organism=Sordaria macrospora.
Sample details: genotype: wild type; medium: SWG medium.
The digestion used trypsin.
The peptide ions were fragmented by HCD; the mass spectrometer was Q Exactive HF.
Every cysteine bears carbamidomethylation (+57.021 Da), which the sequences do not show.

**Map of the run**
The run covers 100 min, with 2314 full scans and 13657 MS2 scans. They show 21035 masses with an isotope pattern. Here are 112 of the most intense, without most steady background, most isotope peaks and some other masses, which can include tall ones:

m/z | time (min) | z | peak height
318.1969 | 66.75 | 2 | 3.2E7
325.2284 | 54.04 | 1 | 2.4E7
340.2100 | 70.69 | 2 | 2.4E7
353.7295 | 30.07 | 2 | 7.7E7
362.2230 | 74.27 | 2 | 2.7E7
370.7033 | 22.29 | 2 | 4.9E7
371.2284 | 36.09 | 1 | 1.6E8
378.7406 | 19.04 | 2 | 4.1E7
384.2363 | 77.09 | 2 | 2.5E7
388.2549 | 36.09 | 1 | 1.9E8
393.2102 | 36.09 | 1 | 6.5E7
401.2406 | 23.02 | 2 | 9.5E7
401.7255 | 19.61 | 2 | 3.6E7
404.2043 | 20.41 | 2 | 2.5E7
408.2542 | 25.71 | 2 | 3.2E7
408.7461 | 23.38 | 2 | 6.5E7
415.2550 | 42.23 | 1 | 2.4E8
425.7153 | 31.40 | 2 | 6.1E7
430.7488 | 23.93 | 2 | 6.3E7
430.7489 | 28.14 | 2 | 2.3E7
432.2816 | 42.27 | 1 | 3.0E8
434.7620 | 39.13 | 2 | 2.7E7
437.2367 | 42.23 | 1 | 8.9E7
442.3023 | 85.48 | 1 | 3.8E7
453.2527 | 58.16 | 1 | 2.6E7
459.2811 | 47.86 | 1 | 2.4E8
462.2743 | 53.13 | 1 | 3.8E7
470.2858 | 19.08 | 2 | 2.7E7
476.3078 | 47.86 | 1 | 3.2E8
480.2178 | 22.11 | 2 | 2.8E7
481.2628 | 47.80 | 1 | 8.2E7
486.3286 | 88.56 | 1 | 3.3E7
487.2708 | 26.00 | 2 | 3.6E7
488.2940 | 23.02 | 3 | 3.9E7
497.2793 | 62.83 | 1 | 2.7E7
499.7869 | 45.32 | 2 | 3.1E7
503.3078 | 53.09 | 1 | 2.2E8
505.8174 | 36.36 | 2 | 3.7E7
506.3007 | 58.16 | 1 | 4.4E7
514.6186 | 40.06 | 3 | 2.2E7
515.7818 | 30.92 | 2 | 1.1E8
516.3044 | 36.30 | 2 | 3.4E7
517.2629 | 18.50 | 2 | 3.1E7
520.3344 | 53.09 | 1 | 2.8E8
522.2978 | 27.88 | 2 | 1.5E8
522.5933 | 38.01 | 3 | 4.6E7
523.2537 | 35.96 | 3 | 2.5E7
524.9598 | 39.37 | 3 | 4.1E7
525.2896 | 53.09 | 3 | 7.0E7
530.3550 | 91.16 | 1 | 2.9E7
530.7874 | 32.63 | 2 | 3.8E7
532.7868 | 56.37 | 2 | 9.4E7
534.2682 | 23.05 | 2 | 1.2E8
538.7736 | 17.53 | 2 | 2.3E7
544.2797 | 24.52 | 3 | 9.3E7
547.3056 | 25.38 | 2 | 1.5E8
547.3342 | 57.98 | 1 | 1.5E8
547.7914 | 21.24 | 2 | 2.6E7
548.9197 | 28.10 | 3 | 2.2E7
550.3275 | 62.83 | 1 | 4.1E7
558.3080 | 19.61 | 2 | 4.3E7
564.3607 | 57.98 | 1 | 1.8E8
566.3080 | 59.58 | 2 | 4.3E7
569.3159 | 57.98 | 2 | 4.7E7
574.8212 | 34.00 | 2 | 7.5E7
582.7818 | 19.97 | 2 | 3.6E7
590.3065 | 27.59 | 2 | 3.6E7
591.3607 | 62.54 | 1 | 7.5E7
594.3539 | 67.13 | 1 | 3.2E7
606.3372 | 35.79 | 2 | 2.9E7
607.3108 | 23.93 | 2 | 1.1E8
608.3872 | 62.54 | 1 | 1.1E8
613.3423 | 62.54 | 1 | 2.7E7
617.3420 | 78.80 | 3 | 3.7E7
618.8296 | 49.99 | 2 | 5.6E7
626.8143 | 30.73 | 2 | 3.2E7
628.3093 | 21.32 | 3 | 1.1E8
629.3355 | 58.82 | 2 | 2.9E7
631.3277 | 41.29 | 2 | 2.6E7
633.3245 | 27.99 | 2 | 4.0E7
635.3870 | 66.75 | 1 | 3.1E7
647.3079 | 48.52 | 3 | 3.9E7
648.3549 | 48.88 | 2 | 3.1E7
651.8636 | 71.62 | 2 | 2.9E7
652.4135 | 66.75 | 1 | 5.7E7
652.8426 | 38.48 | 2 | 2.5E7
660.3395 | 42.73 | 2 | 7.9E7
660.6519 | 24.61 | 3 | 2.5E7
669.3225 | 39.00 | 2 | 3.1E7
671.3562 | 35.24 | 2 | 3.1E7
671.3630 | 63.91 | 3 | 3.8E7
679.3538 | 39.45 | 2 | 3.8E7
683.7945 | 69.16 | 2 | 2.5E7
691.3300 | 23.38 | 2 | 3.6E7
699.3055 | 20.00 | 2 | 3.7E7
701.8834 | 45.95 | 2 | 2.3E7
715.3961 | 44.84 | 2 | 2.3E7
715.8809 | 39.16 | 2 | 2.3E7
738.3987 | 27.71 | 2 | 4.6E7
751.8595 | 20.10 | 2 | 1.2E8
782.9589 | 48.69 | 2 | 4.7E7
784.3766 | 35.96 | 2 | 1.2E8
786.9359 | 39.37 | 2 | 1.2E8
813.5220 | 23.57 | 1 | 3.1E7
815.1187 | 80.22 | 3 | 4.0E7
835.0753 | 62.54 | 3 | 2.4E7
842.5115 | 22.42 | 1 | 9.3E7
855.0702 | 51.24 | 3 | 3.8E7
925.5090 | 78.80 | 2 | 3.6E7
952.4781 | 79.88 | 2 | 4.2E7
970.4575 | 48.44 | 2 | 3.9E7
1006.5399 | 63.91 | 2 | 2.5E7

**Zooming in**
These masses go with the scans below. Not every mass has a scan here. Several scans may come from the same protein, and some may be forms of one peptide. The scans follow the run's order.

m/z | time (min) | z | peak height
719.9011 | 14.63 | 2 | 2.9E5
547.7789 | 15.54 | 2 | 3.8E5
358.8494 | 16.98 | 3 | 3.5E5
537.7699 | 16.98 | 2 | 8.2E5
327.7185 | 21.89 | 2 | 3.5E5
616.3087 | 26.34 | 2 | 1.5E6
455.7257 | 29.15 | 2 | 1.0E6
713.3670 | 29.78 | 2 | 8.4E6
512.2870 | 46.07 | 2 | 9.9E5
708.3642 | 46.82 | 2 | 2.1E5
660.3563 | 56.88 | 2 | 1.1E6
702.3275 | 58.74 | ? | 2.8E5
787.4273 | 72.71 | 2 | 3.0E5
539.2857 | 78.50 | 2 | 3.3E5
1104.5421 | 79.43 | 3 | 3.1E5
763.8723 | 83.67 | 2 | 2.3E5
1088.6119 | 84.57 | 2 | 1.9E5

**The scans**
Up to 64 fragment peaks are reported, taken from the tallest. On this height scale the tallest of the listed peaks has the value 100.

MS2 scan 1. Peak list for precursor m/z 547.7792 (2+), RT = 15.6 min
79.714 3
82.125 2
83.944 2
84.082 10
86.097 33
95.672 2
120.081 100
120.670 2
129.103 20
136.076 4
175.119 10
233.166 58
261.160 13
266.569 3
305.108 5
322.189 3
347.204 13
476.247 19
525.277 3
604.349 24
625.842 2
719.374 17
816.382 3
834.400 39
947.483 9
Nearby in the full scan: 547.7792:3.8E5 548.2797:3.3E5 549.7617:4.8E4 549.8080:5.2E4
Assigned peaks: 84.082 [immonium K-NH3]; 86.097 [immonium L/I]; 120.081 [immonium F]; 175.119 [y1]; 233.166 [a2]; 261.160 [b2]; 347.204 [y3]; 476.247 [y4]; 604.349 [y5]; 719.374 [y6]; 816.382 [y7-H2O]; 834.400 [y7]; 947.483 [y8]
First choice: FLDDKETAR - 99%
From: Isotrichodermin C-15 hydroxylase (SMACR_01399, A0A8S8ZSR9)

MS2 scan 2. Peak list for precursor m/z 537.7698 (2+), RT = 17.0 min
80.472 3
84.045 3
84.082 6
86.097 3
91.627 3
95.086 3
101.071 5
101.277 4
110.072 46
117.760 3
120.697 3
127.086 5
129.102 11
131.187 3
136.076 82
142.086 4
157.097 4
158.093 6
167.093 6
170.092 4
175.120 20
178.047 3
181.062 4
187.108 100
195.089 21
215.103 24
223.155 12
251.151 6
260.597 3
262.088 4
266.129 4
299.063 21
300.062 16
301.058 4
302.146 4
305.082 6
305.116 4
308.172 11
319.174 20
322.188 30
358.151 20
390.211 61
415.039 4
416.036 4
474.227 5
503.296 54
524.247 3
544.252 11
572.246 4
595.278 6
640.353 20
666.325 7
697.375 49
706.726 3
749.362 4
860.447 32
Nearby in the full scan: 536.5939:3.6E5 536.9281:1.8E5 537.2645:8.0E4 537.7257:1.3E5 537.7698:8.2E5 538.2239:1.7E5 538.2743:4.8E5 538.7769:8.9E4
Assigned peaks: 86.097 [immonium L/I]; 110.072 [immonium H]; 136.076 [immonium Y]; 158.093 [y1-NH3]; 167.093 [int. GH-CO]; 175.120 [y1]; 187.108 [a2]; 195.089 [int. GH]; 215.103 [b2]; 223.155 [int. HI-CO]; 251.151 [int. HI]; 302.146 [y3-NH3]; 308.172 [int. GHI]; 319.174 [y3]; 322.188 [int. HIA]; 358.151 [int. YGH]; 390.211 [y4]; 503.296 [y5]; 544.252 [a5]; 572.246 [b5]; 640.353 [y6]; 697.375 [y7]; 860.447 [y8]
First choice: DVYGHIAGSR - 99%
From: Isotrichodermin C-15 hydroxylase (SMACR_01399, A0A8S8ZSR9)

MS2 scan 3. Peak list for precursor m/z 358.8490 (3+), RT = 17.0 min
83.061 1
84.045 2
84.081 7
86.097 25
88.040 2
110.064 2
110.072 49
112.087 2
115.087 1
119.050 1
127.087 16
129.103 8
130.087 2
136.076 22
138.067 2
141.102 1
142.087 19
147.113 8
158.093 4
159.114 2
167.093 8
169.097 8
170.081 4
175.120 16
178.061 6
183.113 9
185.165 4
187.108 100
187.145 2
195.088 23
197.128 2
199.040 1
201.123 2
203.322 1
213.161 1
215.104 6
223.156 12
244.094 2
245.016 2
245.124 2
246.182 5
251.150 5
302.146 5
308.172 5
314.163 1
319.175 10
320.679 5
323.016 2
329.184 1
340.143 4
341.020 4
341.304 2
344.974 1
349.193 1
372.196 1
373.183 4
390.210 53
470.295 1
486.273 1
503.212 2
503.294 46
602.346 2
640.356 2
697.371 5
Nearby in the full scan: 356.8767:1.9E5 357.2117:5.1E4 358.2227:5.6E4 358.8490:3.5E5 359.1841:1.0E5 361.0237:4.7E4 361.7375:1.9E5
Same neutral mass as scan 2, at another charge and at about the same time. Recurring here: that scan's b2, y1, y3, y4, y5, y6 and y7.
Assigned peaks: 86.097 [immonium L/I]; 88.040 [a1]; 110.072 [immonium H]; 112.087 [immonium R-NH3]; 136.076 [immonium Y]; 158.093 [y1-NH3]; 167.093 [int. GH-CO]; 175.120 [y1]; 187.108 [a2]; 195.088 [int. GH]; 215.104 [b2]; 223.156 [int. HI-CO]; 245.124 [y2-NH3]; 251.150 [int. HI]; 302.146 [y3-NH3]; 308.172 [int. GHI]; 319.175 [y3]; 320.679 [y6²⁺]; 329.184 [int. IAGS]; 349.193 [y7²⁺]; 372.196 [y4-H2O]; 373.183 [y4-NH3]; 390.210 [y4]; 486.273 [y5-NH3]; 503.294 [y5]; 640.356 [y6]; 697.371 [y7]
First choice: DVYGHIAGSR - 99%
From: Isotrichodermin C-15 hydroxylase (SMACR_01399, A0A8S8ZSR9)

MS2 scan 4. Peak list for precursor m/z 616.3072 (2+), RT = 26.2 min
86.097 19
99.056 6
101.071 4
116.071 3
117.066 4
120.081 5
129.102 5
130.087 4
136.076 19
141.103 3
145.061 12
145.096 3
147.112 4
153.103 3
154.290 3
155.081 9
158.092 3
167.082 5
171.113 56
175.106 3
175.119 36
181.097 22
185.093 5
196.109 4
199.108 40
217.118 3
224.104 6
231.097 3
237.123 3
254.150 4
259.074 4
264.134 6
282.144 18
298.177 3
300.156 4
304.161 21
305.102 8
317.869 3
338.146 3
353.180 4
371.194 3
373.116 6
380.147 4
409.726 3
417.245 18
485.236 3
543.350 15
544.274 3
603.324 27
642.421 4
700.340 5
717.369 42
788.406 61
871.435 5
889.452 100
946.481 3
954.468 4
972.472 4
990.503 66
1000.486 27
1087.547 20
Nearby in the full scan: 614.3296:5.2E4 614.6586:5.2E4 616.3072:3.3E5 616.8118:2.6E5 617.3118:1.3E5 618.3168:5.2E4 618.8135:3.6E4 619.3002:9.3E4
Assigned peaks: 86.097 [immonium L/I]; 117.066 [a2]; 145.061 [b2]; 158.092 [y1-NH3]; 167.082 [int. SP-H2O]; 171.113 [int. PT-CO]; 175.119 [y1]; 181.097 [int. PT-H2O]; 185.093 [int. SP]; 199.108 [int. PT]; 224.104 [b3-H2O]; 282.144 [int. PTT-H2O]; 300.156 [int. PTT]; 304.161 [y2]; 371.194 [int. PTTA]; 417.245 [y3]; 485.236 [int. PTTAN]; 544.274 [y9²⁺]; 603.324 [y4]; 700.340 [y5-NH3]; 717.369 [y5]; 788.406 [y6]; 871.435 [y7-H2O]; 889.452 [y7]; 990.503 [y8]; 1087.547 [y9]
First choice: GSPTTANWIER - 99%
From: Isotrichodermin C-15 hydroxylase (SMACR_01399, A0A8S8ZSR9)

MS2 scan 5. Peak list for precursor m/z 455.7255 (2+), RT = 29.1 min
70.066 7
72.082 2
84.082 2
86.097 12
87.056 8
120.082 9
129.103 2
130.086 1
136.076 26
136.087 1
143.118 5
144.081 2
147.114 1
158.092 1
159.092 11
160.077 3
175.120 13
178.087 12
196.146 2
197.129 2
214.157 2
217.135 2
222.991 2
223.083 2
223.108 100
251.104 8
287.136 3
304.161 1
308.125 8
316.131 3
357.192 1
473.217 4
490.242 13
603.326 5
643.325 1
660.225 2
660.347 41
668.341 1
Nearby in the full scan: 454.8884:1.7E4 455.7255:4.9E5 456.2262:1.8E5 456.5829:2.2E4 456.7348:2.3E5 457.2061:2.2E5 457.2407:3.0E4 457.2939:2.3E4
Assigned peaks: 86.097 [immonium L/I]; 136.076 [immonium Y]; 158.092 [y1-NH3]; 159.092 [immonium W]; 175.120 [y1]; 223.108 [a2]; 251.104 [b2]; 287.136 [y2-NH3]; 304.161 [y2]; 308.125 [b3]; 316.131 [int. WE]; 357.192 [int. GLW]; 473.217 [y3-NH3]; 490.242 [y3]; 603.326 [y4]; 643.325 [y5-NH3]; 660.347 [y5]
First choice: SYGLWER - 99%
From: Isotrichodermin C-15 hydroxylase (SMACR_01399, A0A8S8ZSR9)

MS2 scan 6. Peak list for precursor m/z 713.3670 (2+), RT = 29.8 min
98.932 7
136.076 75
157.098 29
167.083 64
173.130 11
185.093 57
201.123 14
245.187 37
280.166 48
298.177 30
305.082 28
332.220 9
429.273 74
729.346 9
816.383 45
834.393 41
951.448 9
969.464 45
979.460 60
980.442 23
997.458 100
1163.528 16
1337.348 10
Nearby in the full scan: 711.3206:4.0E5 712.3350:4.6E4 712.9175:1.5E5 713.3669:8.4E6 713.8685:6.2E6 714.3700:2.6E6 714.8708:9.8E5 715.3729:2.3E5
Assigned peaks: nothing assigned
First choice: no confident match

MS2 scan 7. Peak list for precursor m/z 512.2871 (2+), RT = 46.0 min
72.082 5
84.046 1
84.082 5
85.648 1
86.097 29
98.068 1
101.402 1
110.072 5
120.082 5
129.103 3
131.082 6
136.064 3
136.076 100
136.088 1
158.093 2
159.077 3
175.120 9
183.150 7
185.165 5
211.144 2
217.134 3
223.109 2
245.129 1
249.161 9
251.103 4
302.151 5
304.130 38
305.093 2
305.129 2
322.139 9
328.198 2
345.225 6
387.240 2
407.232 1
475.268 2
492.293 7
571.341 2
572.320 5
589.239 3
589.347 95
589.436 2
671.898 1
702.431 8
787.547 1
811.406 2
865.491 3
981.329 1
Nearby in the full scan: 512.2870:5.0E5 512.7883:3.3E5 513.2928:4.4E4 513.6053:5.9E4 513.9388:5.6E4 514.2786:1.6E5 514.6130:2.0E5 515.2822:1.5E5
Assigned peaks: 86.097 [immonium L/I]; 120.082 [immonium F]; 131.082 [a2]; 136.076 [immonium Y]; 158.093 [y1-NH3]; 159.077 [b2]; 175.120 [y1]; 183.150 [int. IP-CO]; 211.144 [int. IP]; 217.134 [int. PF-CO]; 223.109 [int. SY-CO]; 245.129 [int. PF]; 251.103 [int. SY]; 302.151 [int. PFG]; 304.130 [b3-H2O]; 322.139 [b3]; 328.198 [y3-NH3]; 345.225 [y3]; 475.268 [y4-NH3]; 492.293 [y4]; 572.320 [y5-NH3]; 589.347 [y5]; 702.431 [y6]; 865.491 [y7]
First choice: ASYIPFGIR - 99%
From: Isotrichodermin C-15 hydroxylase (SMACR_01399, A0A8S8ZSR9)

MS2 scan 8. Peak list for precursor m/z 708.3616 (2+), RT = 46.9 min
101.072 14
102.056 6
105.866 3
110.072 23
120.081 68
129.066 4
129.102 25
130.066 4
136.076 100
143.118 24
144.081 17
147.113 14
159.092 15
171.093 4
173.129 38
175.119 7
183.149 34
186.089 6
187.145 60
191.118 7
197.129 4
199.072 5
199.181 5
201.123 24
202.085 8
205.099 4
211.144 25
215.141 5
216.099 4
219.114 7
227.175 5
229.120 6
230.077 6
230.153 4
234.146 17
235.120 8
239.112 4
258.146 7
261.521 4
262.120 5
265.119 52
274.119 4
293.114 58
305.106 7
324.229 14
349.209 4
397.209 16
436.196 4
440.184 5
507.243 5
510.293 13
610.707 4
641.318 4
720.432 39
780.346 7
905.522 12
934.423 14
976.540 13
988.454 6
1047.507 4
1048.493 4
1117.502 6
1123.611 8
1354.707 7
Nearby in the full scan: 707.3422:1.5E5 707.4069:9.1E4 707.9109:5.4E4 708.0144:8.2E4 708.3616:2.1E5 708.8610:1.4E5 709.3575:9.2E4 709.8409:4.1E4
Assigned peaks: 101.072 [immonium Q]; 102.056 [immonium E]; 120.081 [immonium F]; 129.066 [int. AG]; 129.102 [y1-H2O]; 136.076 [immonium Y]; 147.113 [y1]; 183.149 [int. PL-CO]; 186.089 [int. GQ]; 191.118 [int. FA-CO]; 199.181 [int. LL-CO]; 211.144 [int. PL]; 219.114 [int. FA]; 227.175 [int. LL]; 234.146 [y2]; 265.119 [a2]; 293.114 [b2]; 324.229 [int. PLL]; 397.209 [y3]; 440.184 [b3]; 510.293 [y4]; 720.432 [y6]; 1123.611 [y10]
First choice: YEFAGQPLLYSK - 90%
From: Programmed cell death protein 2 C-terminal domain-containing protein (SMACR_06052, A0A8S8ZML0)

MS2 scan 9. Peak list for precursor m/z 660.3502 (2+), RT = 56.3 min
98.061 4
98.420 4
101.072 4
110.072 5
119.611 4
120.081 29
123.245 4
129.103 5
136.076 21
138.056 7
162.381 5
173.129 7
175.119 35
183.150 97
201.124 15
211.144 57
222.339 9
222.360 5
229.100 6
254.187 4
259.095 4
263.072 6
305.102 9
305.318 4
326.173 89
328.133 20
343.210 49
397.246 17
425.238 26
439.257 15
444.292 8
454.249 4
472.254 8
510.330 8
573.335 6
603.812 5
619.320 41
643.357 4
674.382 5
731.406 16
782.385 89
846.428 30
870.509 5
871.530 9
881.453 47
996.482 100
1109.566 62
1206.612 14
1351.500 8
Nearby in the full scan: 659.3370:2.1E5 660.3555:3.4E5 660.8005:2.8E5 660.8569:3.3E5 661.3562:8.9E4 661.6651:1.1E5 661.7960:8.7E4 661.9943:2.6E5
Assigned peaks: 120.081 [immonium F]; 136.076 [immonium Y]; 175.119 [y1]; 183.150 [a2]; 211.144 [b2]; 326.173 [int. PLD]; 343.210 [y3]; 425.238 [int. PLDV]; 439.257 [b4]; 472.254 [y4]; 603.812 [y10²⁺]; 619.320 [y5]; 782.385 [y6]; 881.453 [y7]; 996.482 [y8]; 1109.566 [y9]; 1206.612 [y10]
First choice: IPLDVYFEPAR - 90%
From: Isotrichodermin C-15 hydroxylase (SMACR_01399, A0A8S8ZSR9)

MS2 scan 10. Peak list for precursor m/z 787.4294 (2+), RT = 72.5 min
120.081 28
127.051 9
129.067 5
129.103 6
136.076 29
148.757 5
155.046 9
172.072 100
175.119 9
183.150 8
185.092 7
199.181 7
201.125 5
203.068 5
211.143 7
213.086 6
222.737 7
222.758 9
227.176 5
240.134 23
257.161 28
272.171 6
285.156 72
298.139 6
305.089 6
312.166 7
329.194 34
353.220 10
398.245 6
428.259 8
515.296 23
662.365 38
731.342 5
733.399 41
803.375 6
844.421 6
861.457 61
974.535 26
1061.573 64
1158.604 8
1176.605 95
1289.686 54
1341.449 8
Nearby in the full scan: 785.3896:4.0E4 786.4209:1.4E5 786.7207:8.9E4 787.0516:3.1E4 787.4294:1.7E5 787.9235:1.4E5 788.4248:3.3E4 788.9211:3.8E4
Assigned peaks: 120.081 [immonium F]; 155.046 [b2-NH3]; 172.072 [b2]; 175.119 [y1]; 199.181 [int. IL-CO]; 201.125 [int. SL]; 203.068 [int. DS]; 227.176 [int. IL]; 257.161 [a3]; 272.171 [y2]; 285.156 [b3]; 312.166 [y3-NH3]; 329.194 [y3]; 398.245 [b4]; 428.259 [y4]; 515.296 [y5]; 662.365 [y6]; 733.399 [y7]; 861.457 [y8]; 974.535 [y9]; 1061.573 [y10]; 1158.604 [y11-H2O]; 1176.605 [y11]; 1289.686 [y12]
First choice: GNILDSLQAFSVGPR - 90%
From: Isotrichodermin C-15 hydroxylase (SMACR_01399, A0A8S8ZSR9)

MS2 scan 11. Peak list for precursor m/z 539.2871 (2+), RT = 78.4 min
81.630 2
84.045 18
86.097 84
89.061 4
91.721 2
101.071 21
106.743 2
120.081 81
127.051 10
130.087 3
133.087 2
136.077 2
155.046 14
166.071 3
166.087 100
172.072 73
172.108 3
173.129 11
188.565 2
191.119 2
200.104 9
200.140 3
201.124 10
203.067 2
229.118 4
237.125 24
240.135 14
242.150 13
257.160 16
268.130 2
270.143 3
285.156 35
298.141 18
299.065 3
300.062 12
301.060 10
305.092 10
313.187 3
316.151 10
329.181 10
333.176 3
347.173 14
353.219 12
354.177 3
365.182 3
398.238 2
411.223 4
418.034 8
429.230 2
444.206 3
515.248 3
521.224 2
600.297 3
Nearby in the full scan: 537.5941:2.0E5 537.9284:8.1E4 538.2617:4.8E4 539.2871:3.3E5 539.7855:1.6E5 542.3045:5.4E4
Relative to scan 10, the neutral mass is about 496.28 Da lighter. Shared peaks include scan 10's b2, b3 and b4. Shifted by that mass: scan 10's y6 to 166.087 (y1 here), y8 to 365.182 (y3 here).
Assigned peaks: 84.045 [immonium Q-NH3]; 86.097 [immonium L/I]; 101.071 [immonium Q]; 120.081 [immonium F]; 155.046 [b2-NH3]; 166.087 [y1]; 172.072 [b2]; 172.108 [int. QA-CO]; 173.129 [int. SL-CO]; 200.104 [int. QA]; 201.124 [int. SL]; 203.067 [int. DS]; 229.118 [int. LD]; 237.125 [y2]; 242.150 [int. LQ]; 257.160 [a3]; 268.130 [b3-NH3]; 285.156 [b3]; 298.141 [int. LDS-H2O]; 313.187 [int. LQA]; 316.151 [int. LDS]; 329.181 [int. SLQ]; 347.173 [y3-H2O]; 365.182 [y3]; 398.238 [b4]; 600.297 [b6]
First choice: GNILDSLQAF - 99%
From: Isotrichodermin C-15 hydroxylase (SMACR_01399, A0A8S8ZSR9)

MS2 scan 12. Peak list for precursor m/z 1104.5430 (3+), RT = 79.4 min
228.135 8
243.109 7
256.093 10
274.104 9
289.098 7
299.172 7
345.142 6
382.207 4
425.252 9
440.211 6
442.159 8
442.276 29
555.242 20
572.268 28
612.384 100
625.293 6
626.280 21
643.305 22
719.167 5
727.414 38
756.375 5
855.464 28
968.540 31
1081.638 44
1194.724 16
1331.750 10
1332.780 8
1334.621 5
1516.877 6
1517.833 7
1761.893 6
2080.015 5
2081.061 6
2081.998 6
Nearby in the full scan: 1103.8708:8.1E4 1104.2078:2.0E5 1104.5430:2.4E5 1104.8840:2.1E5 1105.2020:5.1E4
Assigned peaks: nothing assigned
First choice: unassigned

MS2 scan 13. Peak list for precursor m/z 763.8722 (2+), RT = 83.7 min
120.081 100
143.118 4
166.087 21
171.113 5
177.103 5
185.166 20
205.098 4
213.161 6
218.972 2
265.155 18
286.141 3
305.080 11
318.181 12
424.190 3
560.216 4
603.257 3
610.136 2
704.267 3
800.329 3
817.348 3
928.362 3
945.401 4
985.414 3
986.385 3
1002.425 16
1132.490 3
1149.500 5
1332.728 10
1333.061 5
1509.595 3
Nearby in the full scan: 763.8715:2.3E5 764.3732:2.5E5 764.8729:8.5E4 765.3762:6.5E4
Assigned peaks: nothing assigned
First choice: no confident match

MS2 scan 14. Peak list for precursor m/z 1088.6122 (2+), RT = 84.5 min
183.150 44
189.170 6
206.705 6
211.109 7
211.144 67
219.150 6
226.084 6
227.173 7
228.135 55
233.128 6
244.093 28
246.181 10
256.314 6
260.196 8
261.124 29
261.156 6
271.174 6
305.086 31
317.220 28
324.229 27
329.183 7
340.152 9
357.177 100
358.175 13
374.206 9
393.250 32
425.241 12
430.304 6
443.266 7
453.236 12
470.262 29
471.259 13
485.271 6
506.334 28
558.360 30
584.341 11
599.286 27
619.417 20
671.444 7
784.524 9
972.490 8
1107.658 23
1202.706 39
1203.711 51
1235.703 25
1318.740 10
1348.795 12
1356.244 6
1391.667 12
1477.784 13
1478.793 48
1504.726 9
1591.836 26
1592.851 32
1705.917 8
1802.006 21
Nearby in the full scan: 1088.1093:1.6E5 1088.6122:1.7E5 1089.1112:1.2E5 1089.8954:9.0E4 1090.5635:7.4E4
Assigned peaks: nothing assigned
First choice: unknown

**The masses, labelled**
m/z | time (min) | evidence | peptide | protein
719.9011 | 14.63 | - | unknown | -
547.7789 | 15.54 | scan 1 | FLDDKETAR | Isotrichodermin C-15 hydroxylase (A0A8S8ZSR9)
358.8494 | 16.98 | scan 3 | DVYGHIAGSR | Isotrichodermin C-15 hydroxylase (A0A8S8ZSR9)
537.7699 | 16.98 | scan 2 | DVYGHIAGSR | Isotrichodermin C-15 hydroxylase (A0A8S8ZSR9)
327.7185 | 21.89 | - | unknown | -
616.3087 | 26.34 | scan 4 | GSPTTANWIER | Isotrichodermin C-15 hydroxylase (A0A8S8ZSR9)
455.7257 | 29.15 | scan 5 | SYGLWER | Isotrichodermin C-15 hydroxylase (A0A8S8ZSR9)
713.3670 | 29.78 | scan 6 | unknown | -
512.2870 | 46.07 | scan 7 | ASYIPFGIR | Isotrichodermin C-15 hydroxylase (A0A8S8ZSR9)
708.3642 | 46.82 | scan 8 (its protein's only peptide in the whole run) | YEFAGQPLLYSK | Programmed cell death protein 2 C-terminal domain-containing protein (A0A8S8ZML0) (rests on one peptide)
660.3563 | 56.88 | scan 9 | IPLDVYFEPAR | Isotrichodermin C-15 hydroxylase (A0A8S8ZSR9)
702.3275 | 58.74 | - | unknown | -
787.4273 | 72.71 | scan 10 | GNILDSLQAFSVGPR | Isotrichodermin C-15 hydroxylase (A0A8S8ZSR9)
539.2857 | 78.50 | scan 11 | GNILDSLQAF | Isotrichodermin C-15 hydroxylase (A0A8S8ZSR9)
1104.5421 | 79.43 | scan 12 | unknown | -
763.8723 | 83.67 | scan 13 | unknown | -
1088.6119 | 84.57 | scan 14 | unknown | -

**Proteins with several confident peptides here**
- Scans 1, 2, 3, 4, 5, 7, 9, 10 and 11: 8 peptides of Isotrichodermin C-15 hydroxylase (SMACR_01399, A0A8S8ZSR9). These scans cover residues 55-63, 101-110, 426-434, 437-451, 478-488 and 491-508 of its 511 residues.